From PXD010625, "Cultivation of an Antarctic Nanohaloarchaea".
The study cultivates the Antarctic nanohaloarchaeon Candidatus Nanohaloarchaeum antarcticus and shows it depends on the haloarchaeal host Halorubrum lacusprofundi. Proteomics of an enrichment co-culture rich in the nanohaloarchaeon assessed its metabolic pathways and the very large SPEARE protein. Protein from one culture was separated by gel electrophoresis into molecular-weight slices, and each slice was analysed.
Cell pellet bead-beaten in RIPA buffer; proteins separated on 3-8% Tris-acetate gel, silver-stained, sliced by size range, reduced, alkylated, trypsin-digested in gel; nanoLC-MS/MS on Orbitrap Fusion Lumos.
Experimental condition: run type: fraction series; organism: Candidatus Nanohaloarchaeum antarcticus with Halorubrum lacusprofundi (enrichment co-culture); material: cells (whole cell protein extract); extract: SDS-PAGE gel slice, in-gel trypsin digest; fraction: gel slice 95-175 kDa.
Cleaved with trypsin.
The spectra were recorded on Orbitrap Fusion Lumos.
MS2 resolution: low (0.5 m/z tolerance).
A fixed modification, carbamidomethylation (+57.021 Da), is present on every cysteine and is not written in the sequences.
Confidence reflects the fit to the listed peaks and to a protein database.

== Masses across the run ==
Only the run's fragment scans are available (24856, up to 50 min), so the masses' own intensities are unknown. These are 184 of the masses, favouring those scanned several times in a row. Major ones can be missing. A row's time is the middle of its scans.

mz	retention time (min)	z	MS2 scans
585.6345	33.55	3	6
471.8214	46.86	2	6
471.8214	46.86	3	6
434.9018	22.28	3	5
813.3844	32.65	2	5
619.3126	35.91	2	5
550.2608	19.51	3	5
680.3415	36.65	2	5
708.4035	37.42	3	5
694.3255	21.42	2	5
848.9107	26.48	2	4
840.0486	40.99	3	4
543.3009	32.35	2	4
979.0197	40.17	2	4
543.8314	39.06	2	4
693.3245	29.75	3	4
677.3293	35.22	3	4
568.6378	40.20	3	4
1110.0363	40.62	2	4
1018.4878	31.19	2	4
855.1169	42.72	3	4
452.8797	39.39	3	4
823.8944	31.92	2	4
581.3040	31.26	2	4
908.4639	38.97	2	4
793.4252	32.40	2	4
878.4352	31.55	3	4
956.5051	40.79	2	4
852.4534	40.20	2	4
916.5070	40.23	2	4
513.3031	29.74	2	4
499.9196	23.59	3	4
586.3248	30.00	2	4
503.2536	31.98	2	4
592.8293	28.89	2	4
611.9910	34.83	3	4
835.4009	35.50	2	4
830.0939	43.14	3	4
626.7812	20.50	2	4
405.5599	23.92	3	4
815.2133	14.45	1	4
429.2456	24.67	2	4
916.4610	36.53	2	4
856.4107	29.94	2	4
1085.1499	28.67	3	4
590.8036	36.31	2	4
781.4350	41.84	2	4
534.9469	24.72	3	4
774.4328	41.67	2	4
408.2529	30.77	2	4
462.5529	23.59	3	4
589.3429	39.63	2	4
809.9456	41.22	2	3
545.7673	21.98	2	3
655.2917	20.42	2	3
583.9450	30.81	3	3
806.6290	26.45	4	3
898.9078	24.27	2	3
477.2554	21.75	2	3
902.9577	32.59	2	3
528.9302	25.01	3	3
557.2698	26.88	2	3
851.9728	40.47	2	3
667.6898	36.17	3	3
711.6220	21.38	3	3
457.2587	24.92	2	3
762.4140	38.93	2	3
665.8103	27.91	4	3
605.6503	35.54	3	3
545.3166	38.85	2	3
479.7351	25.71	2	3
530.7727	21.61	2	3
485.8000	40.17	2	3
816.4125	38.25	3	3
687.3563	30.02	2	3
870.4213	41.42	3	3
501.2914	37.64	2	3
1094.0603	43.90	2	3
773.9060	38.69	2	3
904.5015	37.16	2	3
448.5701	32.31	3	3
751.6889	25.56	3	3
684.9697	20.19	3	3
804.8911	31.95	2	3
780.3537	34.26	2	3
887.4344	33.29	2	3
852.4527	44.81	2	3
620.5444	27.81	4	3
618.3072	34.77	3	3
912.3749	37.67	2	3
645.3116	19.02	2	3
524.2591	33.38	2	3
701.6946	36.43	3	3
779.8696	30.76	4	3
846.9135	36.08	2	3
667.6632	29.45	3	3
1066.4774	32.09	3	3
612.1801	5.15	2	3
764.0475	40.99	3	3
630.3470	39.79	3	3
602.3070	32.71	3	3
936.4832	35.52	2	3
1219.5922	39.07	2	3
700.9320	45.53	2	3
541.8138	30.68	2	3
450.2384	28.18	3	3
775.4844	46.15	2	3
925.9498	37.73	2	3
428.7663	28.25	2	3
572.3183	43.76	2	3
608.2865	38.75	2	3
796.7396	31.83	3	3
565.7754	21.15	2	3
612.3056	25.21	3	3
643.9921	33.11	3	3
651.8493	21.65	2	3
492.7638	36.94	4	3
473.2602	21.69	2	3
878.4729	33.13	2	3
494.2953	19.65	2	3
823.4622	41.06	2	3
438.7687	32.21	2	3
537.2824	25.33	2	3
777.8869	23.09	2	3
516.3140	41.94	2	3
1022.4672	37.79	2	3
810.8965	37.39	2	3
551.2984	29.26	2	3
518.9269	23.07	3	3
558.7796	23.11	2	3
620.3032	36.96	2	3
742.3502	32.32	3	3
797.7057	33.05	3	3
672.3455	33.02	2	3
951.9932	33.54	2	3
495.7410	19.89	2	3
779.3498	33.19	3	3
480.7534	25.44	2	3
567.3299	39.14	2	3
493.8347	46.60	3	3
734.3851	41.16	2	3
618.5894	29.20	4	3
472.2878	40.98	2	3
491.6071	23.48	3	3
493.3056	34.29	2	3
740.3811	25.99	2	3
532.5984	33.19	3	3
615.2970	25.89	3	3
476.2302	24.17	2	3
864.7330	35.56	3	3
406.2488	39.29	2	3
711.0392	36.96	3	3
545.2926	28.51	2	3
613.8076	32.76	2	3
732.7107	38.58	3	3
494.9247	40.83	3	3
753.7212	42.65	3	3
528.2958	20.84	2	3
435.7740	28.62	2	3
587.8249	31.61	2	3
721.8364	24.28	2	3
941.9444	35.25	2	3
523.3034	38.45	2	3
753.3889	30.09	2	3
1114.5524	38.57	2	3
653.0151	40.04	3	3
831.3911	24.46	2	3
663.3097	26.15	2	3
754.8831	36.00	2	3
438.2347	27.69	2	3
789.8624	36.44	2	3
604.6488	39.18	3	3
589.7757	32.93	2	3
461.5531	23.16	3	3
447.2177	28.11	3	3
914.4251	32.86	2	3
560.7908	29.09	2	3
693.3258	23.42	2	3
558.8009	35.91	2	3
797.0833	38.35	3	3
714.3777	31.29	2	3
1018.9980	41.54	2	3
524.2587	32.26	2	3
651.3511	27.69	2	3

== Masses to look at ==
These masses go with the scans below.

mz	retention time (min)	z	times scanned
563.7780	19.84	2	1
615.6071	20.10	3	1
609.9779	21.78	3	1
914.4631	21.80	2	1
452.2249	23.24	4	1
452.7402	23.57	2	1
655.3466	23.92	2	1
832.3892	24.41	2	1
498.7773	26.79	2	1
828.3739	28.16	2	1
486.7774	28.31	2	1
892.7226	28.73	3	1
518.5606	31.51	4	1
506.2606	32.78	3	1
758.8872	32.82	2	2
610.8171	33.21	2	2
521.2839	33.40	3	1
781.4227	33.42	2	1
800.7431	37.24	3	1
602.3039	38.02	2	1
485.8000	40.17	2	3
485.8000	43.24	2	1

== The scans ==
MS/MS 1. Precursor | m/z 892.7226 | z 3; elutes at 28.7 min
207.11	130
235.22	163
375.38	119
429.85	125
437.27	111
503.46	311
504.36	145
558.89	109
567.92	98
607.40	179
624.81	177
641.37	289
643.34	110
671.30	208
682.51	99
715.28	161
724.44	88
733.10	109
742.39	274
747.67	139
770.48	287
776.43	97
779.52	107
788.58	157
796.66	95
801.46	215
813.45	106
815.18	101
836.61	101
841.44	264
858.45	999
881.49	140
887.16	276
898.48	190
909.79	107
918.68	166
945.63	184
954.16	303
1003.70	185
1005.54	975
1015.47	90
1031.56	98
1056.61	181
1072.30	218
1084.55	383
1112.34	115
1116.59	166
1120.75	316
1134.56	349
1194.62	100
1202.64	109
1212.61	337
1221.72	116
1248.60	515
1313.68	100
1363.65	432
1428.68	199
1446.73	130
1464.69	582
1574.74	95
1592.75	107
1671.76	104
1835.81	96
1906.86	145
Peak annotations: y3 +TVR = 375.38, y4 +E = 504.36, y5 +H = 641.37, y6 +C = 801.46, y7 +G = 858.45, y7²⁺ = 429.85, y8 +F = 1005.54, y8²⁺ = 503.46, y9 +E = 1134.56, y9²⁺ = 567.92, y10 +N = 1248.60, y10²⁺ = 624.81, y11 +D = 1363.65, y11²⁺ = 682.51, y12 +T = 1464.69, y12²⁺ = 733.10, y13 +Q = 1592.75, y15 +GW = 1835.81, y15²⁺ = 918.68, y16 +A = 1906.86, y16²⁺ = 954.16, y17²⁺ +V = 1003.70, y18²⁺ +H = 1072.30, y19²⁺ +P = 1120.75, y19³⁺ = 747.67, y20³⁺ +S = 776.43, y21²⁺ +D = 1221.72, b2 +YA = 235.22, b4 +DS = 437.27, b6 +PH = 671.30, b7 +V = 770.48, b8 +A = 841.44, b9 +G = 898.48, b10 +W = 1084.55, b11 +Q = 1212.61, b12 +T = 1313.68, b13 +D = 1428.68, b15 +NE = 1671.76, b15²⁺ = 836.61, y9-H2O = 1116.59, y13-H2O = 1574.74, b11-H2O = 1194.62, a2 = 207.11, a6 = 643.34, a7 = 742.39, a8 = 813.45, y18³⁺ or b13²⁺ = 715.28, p-H2O³⁺ = 887.16
Best match: YADSPHVAGWQTDNEFGCHETVR, probability 99%

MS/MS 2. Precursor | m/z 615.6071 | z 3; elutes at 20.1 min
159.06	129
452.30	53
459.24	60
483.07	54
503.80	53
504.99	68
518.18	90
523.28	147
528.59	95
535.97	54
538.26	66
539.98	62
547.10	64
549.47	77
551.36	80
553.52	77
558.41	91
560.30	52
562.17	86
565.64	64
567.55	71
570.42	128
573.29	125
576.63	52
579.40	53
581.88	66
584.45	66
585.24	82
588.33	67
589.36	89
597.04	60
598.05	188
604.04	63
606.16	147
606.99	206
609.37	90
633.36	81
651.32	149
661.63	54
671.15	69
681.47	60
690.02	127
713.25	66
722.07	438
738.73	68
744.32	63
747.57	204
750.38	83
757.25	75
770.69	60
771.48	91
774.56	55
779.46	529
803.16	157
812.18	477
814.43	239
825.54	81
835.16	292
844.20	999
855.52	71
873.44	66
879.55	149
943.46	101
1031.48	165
Peak annotations: y4 = 452.30, y5 +A = 523.28, y6 +Q = 651.32, y7 +Y = 814.43, y8 +E = 943.46, y12²⁺ = 722.07, y13²⁺ +D = 779.46, y14²⁺ +E = 844.20, y15²⁺ +A = 879.55, b2 +SA = 159.06, b9 = 1031.48, b10²⁺ +Y = 598.05, y6-H2O = 633.36, b7-NH3 = 757.25
Best match: SAEDTRNQEYQAM(+15.99)SAK, probability 99%

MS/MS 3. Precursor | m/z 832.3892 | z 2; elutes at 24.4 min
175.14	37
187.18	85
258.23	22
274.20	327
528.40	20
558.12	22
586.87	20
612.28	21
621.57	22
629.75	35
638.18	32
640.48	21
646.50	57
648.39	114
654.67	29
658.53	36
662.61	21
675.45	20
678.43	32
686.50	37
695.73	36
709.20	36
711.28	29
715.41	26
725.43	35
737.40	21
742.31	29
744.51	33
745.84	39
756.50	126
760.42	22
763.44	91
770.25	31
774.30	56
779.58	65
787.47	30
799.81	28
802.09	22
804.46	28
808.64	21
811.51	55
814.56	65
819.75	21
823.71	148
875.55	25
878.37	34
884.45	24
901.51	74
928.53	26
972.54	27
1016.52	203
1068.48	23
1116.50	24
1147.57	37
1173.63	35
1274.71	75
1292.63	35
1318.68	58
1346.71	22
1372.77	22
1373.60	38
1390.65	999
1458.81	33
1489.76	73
Peak annotations: y1 +R = 175.14, y2 +V = 274.20, y5 +MQD = 648.39, y6 +D = 763.44, y7 +D = 878.37, y11²⁺ = 646.50, b9 = 901.51, b10 +D = 1016.52, b11 +M = 1147.57, b13 +QD = 1390.65, y9-NH3 = 1116.50, y10-NH3 = 1173.63, y11-NH3 = 1274.71, b7-H2O = 612.28, b9-NH3 = 884.45, b13-H2O = 1372.77, b13-NH3 = 1373.60, p-H2O²⁺ = 823.71
Best match: VGSETGVRDDMQDVR, probability 99%

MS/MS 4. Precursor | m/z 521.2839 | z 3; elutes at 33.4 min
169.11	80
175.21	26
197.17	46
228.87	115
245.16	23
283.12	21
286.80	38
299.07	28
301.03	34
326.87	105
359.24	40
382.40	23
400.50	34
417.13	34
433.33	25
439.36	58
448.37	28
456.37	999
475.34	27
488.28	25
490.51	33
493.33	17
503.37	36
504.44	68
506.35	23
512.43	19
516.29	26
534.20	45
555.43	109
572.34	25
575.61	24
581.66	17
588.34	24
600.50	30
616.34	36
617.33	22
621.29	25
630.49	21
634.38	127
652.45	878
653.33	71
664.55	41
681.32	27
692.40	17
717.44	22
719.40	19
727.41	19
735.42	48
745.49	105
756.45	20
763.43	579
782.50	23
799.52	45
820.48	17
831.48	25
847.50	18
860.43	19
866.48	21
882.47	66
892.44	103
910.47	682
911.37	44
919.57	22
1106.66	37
Peak annotations: y1 +R = 175.21, y4 +PAI = 456.37, y4²⁺ = 228.87, y5 +V = 555.43, y6 +P = 652.45, y6²⁺ = 326.87, y7 +F = 799.52, y7²⁺ = 400.50, y13²⁺ = 717.44, b4 = 448.37, b6 +AD = 634.38, b7 +E = 763.43, b7²⁺ = 382.40, b8 +F = 910.47, b9²⁺ +P = 504.44, b10 +V = 1106.66, y4-NH3 = 439.36, y7-NH3 = 782.50, b6-H2O = 616.34, b7-H2O = 745.49, b8-H2O = 892.44, y6 isotope = 653.33, b8 isotope = 911.37
Best match: KTFAADEFPVPAIR, probability 99%

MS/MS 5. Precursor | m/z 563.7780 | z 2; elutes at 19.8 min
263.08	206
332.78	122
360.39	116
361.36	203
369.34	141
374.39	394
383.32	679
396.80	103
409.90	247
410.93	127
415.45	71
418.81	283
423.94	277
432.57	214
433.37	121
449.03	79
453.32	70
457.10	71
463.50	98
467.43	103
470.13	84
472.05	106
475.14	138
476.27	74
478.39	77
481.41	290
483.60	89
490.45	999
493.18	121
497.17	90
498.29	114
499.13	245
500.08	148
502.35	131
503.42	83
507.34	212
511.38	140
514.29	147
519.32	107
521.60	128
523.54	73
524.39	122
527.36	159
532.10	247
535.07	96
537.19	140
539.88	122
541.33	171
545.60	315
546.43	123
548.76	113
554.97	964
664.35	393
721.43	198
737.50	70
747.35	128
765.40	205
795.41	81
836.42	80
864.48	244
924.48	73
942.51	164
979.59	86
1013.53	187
Peak annotations: y2 +DE = 263.08, y8 = 942.51, y9 +A = 1013.53, y9²⁺ = 507.34, b5 = 527.36, b6 +H = 664.35, b7 +T = 765.40, b7²⁺ = 383.32, b8 +V = 864.48, b9 +D = 979.59, b9²⁺ = 490.45, y7-H2O = 795.41, y8-H2O = 924.48, b4-NH3 = 453.32, b7-H2O = 747.35, b7-H2O²⁺ = 374.39, a7 = 737.50, p-H2O²⁺ = 554.97
Best match: IAERGHTVDE, probability 95%

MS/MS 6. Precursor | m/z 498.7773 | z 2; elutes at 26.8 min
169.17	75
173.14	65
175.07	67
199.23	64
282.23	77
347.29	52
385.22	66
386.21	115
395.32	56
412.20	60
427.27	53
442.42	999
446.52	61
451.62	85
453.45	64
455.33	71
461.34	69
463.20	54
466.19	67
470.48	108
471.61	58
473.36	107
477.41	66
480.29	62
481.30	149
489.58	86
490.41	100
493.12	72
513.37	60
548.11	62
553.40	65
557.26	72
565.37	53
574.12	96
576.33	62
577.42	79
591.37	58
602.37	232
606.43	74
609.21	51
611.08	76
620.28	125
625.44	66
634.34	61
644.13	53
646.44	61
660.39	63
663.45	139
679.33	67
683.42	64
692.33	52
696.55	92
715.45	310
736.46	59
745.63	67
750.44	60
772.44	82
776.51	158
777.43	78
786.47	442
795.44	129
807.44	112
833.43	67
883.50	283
Peak annotations: y4 = 386.21, y5 +S = 473.36, y6 +E = 602.37, y7 +L = 715.45, y8 +A = 786.47, y9 +P = 883.50, y9²⁺ = 442.42, b3 +IPA = 282.23, b4 +L = 395.32, y5-H2O = 455.33, p-H2O²⁺ = 489.58
Best match: IPALESGGPR, probability 99%

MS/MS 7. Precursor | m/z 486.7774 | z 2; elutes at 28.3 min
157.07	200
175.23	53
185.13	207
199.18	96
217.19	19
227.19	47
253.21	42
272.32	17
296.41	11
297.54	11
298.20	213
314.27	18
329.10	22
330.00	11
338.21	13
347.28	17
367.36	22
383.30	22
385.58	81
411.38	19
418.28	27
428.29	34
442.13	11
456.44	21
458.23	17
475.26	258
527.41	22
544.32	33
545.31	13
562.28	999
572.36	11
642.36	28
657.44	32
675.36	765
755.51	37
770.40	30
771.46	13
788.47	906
Peak annotations: y1 +R = 175.23, y4 +AGD = 418.28, y5 +G = 475.26, y6 +S = 562.28, y7 +L = 675.36, y8 +L = 788.47, b2 +AI = 185.13, b3 +L = 298.20, y6-H2O = 544.32, y7-H2O = 657.44, y8-H2O = 770.40, a4 = 383.30, a6 = 527.41, a2 or y1-H2O = 157.07
Best match: AILLSGAGDR, probability 99%

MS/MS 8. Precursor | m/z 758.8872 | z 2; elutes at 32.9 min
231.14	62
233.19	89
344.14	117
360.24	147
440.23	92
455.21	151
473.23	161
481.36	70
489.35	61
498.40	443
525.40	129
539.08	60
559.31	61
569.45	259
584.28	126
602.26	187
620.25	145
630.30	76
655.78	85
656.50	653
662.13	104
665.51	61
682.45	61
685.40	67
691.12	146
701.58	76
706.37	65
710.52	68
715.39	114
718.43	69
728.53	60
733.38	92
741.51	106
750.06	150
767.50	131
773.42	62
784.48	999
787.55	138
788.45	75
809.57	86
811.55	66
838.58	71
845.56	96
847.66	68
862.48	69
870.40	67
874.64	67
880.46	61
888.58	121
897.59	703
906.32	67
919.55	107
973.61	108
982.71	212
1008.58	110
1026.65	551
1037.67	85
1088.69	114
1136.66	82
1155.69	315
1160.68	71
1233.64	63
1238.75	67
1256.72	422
Peak annotations: y4 = 498.40, y5 +A = 569.45, y6 +S = 656.50, y7 +Q = 784.48, y8 +I = 897.59, y9 +E = 1026.65, y10 +E = 1155.69, y11 +T = 1256.72, b5 = 620.25, b6 +I = 733.38, y4-NH3 = 481.36, y7-NH3 = 767.50, y9-H2O = 1008.58, y11-H2O = 1238.75, y12-H2O²⁺ = 685.40, b3-H2O = 344.14, b4-H2O = 473.23, b5-H2O = 602.26, b6-H2O = 715.39, a2 = 233.19, p-H2O²⁺ = 750.06
Best match: EMTEEIQSAPLLR, probability 99%

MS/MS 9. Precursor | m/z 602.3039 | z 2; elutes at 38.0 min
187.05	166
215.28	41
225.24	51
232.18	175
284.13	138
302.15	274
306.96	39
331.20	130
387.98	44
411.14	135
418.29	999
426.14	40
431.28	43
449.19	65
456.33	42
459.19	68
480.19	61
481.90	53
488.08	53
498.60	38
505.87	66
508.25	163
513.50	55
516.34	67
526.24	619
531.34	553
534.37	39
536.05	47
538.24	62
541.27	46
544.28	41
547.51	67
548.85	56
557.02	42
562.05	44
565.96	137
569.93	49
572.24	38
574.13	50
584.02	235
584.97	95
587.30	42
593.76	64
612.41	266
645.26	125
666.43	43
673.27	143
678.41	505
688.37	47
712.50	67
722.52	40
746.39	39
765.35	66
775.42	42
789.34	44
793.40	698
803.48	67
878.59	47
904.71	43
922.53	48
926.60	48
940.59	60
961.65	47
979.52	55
Peak annotations: y2 +GR = 232.18, y3 +V = 331.20, y4 +S = 418.29, y5 +I = 531.34, y6 +F = 678.41, y7 +D = 793.40, y8 +E = 922.53, y9 +G = 979.52, b2 +(-17.03)-QL = 225.24, b4 +GE = 411.14, b5 +D = 526.24, b6 +F = 673.27, y7-H2O = 775.42, b5-H2O = 508.25, a6 = 645.26
Best match: (-17.03)-QLGEDFISVGR, probability 99%

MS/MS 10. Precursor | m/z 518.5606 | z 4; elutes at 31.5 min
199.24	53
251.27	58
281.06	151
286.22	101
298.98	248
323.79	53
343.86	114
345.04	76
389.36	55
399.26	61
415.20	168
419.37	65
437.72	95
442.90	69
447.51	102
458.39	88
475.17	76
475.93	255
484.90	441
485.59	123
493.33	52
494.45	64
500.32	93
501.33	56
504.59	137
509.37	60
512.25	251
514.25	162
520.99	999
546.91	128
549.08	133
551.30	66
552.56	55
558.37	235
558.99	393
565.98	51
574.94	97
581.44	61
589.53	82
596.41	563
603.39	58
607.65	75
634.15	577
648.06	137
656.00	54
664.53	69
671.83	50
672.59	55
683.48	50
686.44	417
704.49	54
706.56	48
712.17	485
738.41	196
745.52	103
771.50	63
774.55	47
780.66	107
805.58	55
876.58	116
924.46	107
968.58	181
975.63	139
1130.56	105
Peak annotations: y4 = 458.39, y6 +PM = 686.44, y6²⁺ = 343.86, y9 +PGK = 968.58, y9²⁺ = 484.90, y10²⁺ +K = 549.08, y12²⁺ +AV = 634.15, y13²⁺ +V = 683.48, y14²⁺ +G = 712.17, y15²⁺ +H = 780.66, y15³⁺ = 520.99, y16³⁺ +L = 558.37, y17³⁺ +L = 596.41, b3 +GDL = 286.22, b4 +L = 399.26, b5 +L = 512.25, b7 +HG = 706.56, b8 +V = 805.58, b9 +A = 876.58, b10 +V = 975.63, b11²⁺ +K = 552.56, y5 or y11-H2O²⁺ = 589.53, p-H2O⁴⁺ = 514.25
Best match: GDLLLHGVAVKPGKPMLIGR, probability 99%

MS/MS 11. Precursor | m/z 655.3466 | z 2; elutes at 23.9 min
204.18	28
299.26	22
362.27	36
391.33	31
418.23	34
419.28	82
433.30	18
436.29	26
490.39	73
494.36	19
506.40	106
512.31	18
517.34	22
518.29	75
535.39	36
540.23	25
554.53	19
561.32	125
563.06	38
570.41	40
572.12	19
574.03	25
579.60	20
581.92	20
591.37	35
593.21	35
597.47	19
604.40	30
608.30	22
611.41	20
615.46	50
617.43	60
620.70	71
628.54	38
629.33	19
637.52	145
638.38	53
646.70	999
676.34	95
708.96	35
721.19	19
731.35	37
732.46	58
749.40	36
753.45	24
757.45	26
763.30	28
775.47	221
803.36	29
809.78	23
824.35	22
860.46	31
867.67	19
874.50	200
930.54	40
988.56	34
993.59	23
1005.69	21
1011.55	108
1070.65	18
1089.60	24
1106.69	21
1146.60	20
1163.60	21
Peak annotations: y2 +GK = 204.18, y4 +GT = 362.27, y5 +A = 433.30, y6 +G = 490.39, y7 +A = 561.32, y8 +D = 676.34, y9 +V = 775.47, y10 +V = 874.50, y11 +H = 1011.55, y11²⁺ = 506.40, y13²⁺ +GI = 591.37, b3 +QGI = 299.26, b4 +H = 436.29, b5 +V = 535.39, b7 +VD = 749.40, b11 = 1005.69, y9-H2O = 757.45, y11-H2O = 993.59, b4-H2O = 418.23, b4-NH3 = 419.28, b5-H2O = 517.34, b5-NH3 = 518.29, b6-NH3 = 617.43, b7-H2O = 731.35, b7-NH3 = 732.46, b8-NH3 = 803.36, b9-NH3 = 860.46, b10-H2O = 930.54, b11-NH3 = 988.56, b12-NH3 = 1089.60, b13-NH3 = 1146.60, p-H2O²⁺ = 646.70
Best match: QGIHVVDAGAGTGK, probability 99%

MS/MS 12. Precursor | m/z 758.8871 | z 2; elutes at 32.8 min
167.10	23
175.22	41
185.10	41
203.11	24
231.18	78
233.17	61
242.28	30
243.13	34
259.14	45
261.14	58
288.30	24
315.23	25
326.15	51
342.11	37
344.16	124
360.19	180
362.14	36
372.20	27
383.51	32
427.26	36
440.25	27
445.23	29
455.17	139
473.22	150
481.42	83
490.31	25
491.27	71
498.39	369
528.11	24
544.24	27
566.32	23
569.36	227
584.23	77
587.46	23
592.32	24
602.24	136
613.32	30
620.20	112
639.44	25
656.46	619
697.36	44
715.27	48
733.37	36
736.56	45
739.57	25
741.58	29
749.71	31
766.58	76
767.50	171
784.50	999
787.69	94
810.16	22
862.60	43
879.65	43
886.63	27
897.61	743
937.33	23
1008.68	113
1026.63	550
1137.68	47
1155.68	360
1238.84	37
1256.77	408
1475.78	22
The same precursor as scan 8 and at about the same time. Shared peaks include scan 8's y4, y5, y6, y7, y8, y9, y10 and y11.
Peak annotations: y1 +R = 175.22, y2 +L = 288.30, y4 +PL = 498.39, y5 +A = 569.36, y6 +S = 656.46, y7 +Q = 784.50, y8 +I = 897.61, y9 +E = 1026.63, y10 +E = 1155.68, y11 +T = 1256.77, b2 +EM = 261.14, b3 +T = 362.14, b4 +E = 491.27, b5 +E = 620.20, b6 +I = 733.37, y4-NH3 = 481.42, y6-NH3 = 639.44, y7-H2O = 766.58, y7-NH3 = 767.50, y8-H2O = 879.65, y9-H2O = 1008.68, y10-H2O = 1137.68, y11-H2O = 1238.84, b2-H2O = 243.13, b3-H2O = 344.16, b4-H2O = 473.22, b5-H2O = 602.24, b6-H2O = 715.27, a2 = 233.17, a5 = 592.32
Best match: EMTEEIQSAPLLR, probability 99%

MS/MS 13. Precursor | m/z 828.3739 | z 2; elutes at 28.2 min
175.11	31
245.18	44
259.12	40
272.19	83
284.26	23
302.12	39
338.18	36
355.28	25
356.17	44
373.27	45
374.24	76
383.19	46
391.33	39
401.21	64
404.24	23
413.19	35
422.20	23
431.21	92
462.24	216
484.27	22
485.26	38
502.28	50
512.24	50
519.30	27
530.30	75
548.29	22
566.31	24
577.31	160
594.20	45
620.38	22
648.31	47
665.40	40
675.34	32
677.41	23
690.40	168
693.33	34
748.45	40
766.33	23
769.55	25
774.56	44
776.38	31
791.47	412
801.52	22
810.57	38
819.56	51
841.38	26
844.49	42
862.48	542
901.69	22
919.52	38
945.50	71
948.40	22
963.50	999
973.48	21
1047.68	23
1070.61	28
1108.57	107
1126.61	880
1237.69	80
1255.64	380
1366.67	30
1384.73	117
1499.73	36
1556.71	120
Peak annotations: y1 +R = 175.11, y3 +SE = 391.33, y4 +A = 462.24, y5 +D = 577.31, y6 +L = 690.40, y7 +T = 791.47, y8 +A = 862.48, y9 +T = 963.50, y10 +Y = 1126.61, y11 +E = 1255.64, y12 +E = 1384.73, y14 +N(+0.98)G = 1556.71, b3 +VN(+0.98)G = 272.19, b4 +E = 401.21, b5 +E = 530.30, b6 +Y = 693.33, y3-NH3 = 374.24, y8-H2O = 844.49, y9-H2O = 945.50, y10-H2O = 1108.57, y12-H2O = 1366.67, b4-H2O = 383.19, b5-H2O = 512.24, b6-H2O = 675.34, b7-H2O = 776.38, b9-H2O = 948.40, a5 = 502.28, a6 = 665.40, a7 = 766.33, y11-H2O or a12 = 1237.69, p-H2O²⁺ = 819.56
Best match: VN(+0.98)GEEYTATLDASER, probability 98%

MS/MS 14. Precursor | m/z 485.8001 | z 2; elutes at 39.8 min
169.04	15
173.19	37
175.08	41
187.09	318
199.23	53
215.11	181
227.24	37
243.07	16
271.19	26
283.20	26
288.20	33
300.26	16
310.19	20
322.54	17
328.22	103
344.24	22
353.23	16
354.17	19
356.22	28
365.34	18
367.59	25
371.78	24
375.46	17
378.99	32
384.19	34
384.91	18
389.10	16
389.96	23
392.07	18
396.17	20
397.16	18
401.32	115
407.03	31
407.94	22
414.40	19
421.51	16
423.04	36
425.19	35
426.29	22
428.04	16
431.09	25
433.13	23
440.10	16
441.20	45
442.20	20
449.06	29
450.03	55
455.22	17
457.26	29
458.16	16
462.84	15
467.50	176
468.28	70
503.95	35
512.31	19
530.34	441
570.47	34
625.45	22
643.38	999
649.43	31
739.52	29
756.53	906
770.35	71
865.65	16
Peak annotations: y1 +R = 175.08, y2 +L = 288.20, y3 +L = 401.32, y4 +E = 530.34, y5 +L = 643.38, y6 +I = 756.53, b2 +DV = 215.11, b3 +I = 328.22, b4 +L = 441.20, y2-NH3 = 271.19, y3-NH3 = 384.19, y5-H2O = 625.45, y6-NH3 = 739.52, b3-H2O = 310.19, a2 = 187.09
Best match: DVILELLR, probability 99%

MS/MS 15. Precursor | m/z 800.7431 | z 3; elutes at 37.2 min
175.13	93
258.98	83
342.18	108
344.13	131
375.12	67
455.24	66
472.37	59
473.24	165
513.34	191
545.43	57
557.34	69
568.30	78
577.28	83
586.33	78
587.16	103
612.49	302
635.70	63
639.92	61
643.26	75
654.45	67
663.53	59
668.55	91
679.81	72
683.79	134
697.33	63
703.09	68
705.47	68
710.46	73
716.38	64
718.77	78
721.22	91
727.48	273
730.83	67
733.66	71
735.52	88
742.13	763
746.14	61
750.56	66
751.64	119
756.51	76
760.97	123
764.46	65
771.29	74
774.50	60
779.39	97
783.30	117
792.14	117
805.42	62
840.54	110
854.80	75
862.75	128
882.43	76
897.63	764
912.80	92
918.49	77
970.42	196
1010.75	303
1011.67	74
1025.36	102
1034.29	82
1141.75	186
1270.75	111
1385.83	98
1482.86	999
Peak annotations: y4 = 513.34, y5 +V = 612.49, y6 +D = 727.48, y7 +I = 840.54, y8 +G = 897.63, y9 +I = 1010.75, y10 +M = 1141.75, y11 +E = 1270.75, y12 +D = 1385.83, y13 +P = 1482.86, y13²⁺ = 742.13, y16²⁺ +VEI = 912.80, y17²⁺ +D = 970.42, y18²⁺ +Q = 1034.29, b5 = 577.28, b7 +VE = 805.42, b8 +I = 918.49, y6-NH3 = 710.46, y1 or a2 = 175.13, y9 isotope = 1011.67
Best match: TTMQDVEIPDEMIGIDVPLKR, probability 99%

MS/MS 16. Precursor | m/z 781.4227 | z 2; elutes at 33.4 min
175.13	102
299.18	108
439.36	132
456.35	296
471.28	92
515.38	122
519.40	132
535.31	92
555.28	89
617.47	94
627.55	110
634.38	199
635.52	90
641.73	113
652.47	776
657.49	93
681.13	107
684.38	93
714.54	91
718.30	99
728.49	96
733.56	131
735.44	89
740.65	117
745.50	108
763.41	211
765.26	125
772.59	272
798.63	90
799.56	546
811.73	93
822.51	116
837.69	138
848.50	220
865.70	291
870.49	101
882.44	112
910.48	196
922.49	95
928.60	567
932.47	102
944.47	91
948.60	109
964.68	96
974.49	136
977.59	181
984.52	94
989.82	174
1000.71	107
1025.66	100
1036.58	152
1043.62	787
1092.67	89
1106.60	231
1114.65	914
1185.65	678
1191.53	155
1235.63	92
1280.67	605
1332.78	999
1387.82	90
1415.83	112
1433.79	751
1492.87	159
The same neutral mass as scan 4, at another charge and at about the same time. Recurring here: that scan's b7, b8, b10, y1, y4, y5, y6 and y7.
Peak annotations: y1 +R = 175.13, y4 +PAI = 456.35, y5 +V = 555.28, y6 +P = 652.47, y7 +F = 799.56, y8 +E = 928.60, y9 +D = 1043.62, y10 +A = 1114.65, y11 +A = 1185.65, y12 +F = 1332.78, y13 +T = 1433.79, b5 = 519.40, b6 +D = 634.38, b7 +E = 763.41, b8 +F = 910.48, b10 +PV = 1106.60, b13 +PAI = 1387.82, y4-NH3 = 439.36, y13-H2O = 1415.83, b7-H2O = 745.50, a7 = 735.44, a8 = 882.44, p-H2O²⁺ = 772.59, b6 isotope = 635.52
Best match: KTFAADEFPVPAIR, probability 99%

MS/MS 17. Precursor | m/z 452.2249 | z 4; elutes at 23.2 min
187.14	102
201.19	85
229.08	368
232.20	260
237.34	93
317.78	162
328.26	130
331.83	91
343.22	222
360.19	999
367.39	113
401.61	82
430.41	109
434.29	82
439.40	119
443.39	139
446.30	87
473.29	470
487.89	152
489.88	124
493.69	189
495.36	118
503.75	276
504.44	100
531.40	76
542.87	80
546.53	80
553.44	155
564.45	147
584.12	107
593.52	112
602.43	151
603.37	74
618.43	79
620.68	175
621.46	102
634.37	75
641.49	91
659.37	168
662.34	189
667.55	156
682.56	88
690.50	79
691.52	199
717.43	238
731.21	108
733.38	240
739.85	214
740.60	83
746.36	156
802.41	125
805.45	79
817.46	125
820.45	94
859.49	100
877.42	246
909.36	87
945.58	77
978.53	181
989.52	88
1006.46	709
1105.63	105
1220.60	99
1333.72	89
Peak annotations: nothing assigned
Best match: not identified

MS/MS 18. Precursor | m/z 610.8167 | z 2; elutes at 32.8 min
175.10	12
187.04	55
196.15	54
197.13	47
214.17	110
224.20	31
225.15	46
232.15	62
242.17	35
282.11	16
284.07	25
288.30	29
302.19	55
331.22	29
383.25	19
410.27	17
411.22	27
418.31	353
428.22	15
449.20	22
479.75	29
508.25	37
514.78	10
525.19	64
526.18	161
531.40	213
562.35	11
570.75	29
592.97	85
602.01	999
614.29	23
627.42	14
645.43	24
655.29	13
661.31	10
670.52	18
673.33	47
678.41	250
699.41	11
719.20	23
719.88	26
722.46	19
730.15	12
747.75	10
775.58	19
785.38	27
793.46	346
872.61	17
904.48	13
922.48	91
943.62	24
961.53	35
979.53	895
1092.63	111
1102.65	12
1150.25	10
Relative to scan 9, this peptide measures about 17.03 Da heavier. The peaks in common include scan 9's y2, y3, y4, y5, y6, y7, y8 and y9. Shifted by that mass: scan 9's b2 to 242.17.
Peak annotations: y1 +R = 175.10, y2 +G = 232.15, y3 +V = 331.22, y4 +S = 418.31, y5 +I = 531.40, y6 +F = 678.41, y7 +D = 793.46, y8 +E = 922.48, y9 +G = 979.53, y10 +L = 1092.63, b2 +QL = 242.17, b2-H2O = 224.20, b2-NH3 = 225.15, b4-H2O = 410.27, b4-NH3 = 411.22, b5-H2O = 525.19, b5-NH3 = 526.18, b6-NH3 = 673.33, b7-H2O = 785.38, a2 or y2-H2O = 214.17, p-H2O²⁺ = 602.01
Best match: QLGEDFISVGR, probability 99%

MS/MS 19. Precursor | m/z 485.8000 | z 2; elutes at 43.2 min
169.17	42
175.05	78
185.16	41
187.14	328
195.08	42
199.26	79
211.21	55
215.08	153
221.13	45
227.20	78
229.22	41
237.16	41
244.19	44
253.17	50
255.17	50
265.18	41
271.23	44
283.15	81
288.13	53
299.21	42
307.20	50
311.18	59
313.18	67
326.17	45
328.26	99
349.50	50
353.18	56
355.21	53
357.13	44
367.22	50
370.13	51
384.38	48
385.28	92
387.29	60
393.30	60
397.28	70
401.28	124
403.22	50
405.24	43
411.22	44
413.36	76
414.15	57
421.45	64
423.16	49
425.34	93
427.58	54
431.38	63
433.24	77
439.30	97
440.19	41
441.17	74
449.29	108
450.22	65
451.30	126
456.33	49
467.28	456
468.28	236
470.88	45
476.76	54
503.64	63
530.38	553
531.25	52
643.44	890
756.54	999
The same precursor as scan 14, but 3 min later. Shared peaks include that scan's b2, b3, y1, y2, y3, y4, y5 and y6.
Peak annotations: y1 +R = 175.05, y2 +L = 288.13, y3 +L = 401.28, y4 +E = 530.38, y5 +L = 643.44, y6 +I = 756.54, b2 +DV = 215.08, b3 +I = 328.26, y2-NH3 = 271.23, a2 = 187.14, y4 isotope = 531.25
Best match: DVILELLR, probability 99%

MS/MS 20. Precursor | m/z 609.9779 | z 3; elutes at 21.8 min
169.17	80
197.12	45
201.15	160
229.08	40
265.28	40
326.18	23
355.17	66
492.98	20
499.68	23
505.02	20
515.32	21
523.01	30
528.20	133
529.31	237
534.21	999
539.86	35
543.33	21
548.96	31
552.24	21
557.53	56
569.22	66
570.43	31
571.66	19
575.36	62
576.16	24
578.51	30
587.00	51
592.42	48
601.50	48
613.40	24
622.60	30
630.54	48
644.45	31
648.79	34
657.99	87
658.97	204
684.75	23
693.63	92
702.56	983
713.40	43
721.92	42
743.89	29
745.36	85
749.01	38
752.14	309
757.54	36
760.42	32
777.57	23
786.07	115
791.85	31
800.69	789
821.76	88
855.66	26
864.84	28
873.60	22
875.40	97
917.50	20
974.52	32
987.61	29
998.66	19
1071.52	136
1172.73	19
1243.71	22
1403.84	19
Peak annotations: y4 = 529.31, y4²⁺ = 265.28, y5 +D = 644.45, y6 +T = 745.36, y7 +K = 873.60, y8 +N = 987.61, y10 +GQ = 1172.73, y10²⁺ = 587.00, y11²⁺ +S = 630.54, y12²⁺ +G = 658.97, y13 +S = 1403.84, y13²⁺ = 702.56, y14²⁺ +V = 752.14, y15²⁺ +P = 800.69, y15³⁺ = 534.21, b2 +DL = 229.08, b3 +P = 326.18, b6 +VSG = 569.22, b8 +SG = 713.40, a2 = 201.15, y13-H2O²⁺ or y13-NH3²⁺ = 693.63
Best match: DLPVSGSGQNKTDPKER, probability 99%

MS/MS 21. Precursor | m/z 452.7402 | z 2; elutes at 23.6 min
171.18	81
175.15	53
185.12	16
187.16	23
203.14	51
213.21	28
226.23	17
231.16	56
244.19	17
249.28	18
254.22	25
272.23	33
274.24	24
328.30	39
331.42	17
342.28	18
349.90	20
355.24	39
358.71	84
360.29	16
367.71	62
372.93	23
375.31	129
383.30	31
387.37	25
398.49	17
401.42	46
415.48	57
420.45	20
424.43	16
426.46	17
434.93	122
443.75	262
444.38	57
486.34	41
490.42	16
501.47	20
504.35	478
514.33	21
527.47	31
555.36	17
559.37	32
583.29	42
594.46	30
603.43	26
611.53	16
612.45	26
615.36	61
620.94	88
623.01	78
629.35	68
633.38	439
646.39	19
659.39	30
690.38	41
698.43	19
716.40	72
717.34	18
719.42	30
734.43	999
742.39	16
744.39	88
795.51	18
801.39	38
Peak annotations: y1 +R = 175.15, y2 +V = 274.24, y3 +T = 375.31, y4 +E = 504.35, y5 +E = 633.38, y6 +T = 734.43, y6²⁺ = 367.71, b2 +GL = 171.18, b3 +T = 272.23, y4-H2O = 486.34, y5-H2O = 615.36, y6-H2O = 716.40, y6-H2O²⁺ = 358.71, b3-H2O = 254.22, b4-H2O = 383.30, p-H2O²⁺ = 443.75, y6-H2O isotope = 717.34
Best match: GLTEETVR, probability 99%

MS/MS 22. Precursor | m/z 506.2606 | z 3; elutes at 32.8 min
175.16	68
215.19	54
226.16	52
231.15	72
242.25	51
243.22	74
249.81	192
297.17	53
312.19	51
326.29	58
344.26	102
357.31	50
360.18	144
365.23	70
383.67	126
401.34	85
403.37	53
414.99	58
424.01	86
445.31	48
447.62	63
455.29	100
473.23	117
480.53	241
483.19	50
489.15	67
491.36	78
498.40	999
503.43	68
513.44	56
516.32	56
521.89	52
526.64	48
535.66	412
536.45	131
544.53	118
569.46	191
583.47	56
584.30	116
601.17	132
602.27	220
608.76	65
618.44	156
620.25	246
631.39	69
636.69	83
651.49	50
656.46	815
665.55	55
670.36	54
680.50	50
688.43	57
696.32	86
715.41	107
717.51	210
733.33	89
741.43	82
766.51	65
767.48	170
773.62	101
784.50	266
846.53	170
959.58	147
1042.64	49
The same neutral mass as scan 8, in a different charge state and at about the same time. Recurring here: scan 8's b5, b6, y4, y5, y6 and y7.
Peak annotations: y1 +R = 175.16, y3 +LL = 401.34, y4 +P = 498.40, y4²⁺ = 249.81, y5 +A = 569.46, y6 +S = 656.46, y7 +Q = 784.50, b4 = 491.36, b5 +E = 620.25, b6 +I = 733.33, y7-H2O = 766.51, y7-NH3 = 767.48, b3-H2O = 344.26, b4-H2O = 473.23, b5-H2O = 602.27
Best match: EMTEEIQSAPLLR, probability 99%

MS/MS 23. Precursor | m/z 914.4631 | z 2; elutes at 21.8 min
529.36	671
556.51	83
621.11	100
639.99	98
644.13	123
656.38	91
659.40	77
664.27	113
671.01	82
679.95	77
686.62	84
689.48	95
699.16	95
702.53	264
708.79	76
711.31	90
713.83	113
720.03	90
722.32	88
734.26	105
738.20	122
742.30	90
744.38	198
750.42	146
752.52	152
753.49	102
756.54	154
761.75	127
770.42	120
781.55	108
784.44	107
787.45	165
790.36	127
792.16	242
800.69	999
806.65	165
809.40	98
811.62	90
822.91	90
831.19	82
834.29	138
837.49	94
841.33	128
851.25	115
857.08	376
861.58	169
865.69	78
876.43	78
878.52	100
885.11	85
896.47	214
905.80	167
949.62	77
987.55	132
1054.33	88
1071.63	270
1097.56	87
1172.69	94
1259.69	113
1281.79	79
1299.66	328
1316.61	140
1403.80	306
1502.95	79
The same neutral mass as scan 20, at another charge and at about the same time. The peaks in common include scan 20's y4, y5, y8, y10, y13, y13²⁺ and y15²⁺.
Peak annotations: y4 = 529.36, y5 +D = 644.13, y8 +NKT = 987.55, y10 +GQ = 1172.69, y11 +S = 1259.69, y12 +G = 1316.61, y13 +S = 1403.80, y13²⁺ = 702.53, y14 +V = 1502.95, y15²⁺ +P = 800.69, y16²⁺ +L = 857.08, b7 = 656.38, b9 +GQ = 841.33, b13 = 1299.66, y9-H2O = 1097.56, b13-H2O = 1281.79, p-H2O²⁺ = 905.80
Best match: DLPVSGSGQNKTDPKER, probability 99%

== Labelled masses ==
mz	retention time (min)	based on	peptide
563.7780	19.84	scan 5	IAERGHTVDE
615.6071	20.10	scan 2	SAEDTRNQEYQAM(+15.99)SAK
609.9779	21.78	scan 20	DLPVSGSGQNKTDPKER
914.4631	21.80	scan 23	DLPVSGSGQNKTDPKER
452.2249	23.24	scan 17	no label
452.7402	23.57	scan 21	GLTEETVR
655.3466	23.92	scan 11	QGIHVVDAGAGTGK
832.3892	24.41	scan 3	VGSETGVRDDMQDVR
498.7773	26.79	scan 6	IPALESGGPR
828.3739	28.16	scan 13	VN(+0.98)GEEYTATLDASER
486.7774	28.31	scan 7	AILLSGAGDR
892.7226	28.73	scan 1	YADSPHVAGWQTDNEFGCHETVR
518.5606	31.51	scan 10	GDLLLHGVAVKPGKPMLIGR
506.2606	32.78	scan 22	EMTEEIQSAPLLR
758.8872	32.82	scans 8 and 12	EMTEEIQSAPLLR
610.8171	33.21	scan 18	QLGEDFISVGR
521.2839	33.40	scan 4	KTFAADEFPVPAIR
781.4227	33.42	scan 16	KTFAADEFPVPAIR
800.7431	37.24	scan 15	TTMQDVEIPDEMIGIDVPLKR
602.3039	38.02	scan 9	(-17.03)-QLGEDFISVGR
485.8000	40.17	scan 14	DVILELLR
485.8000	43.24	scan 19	DVILELLR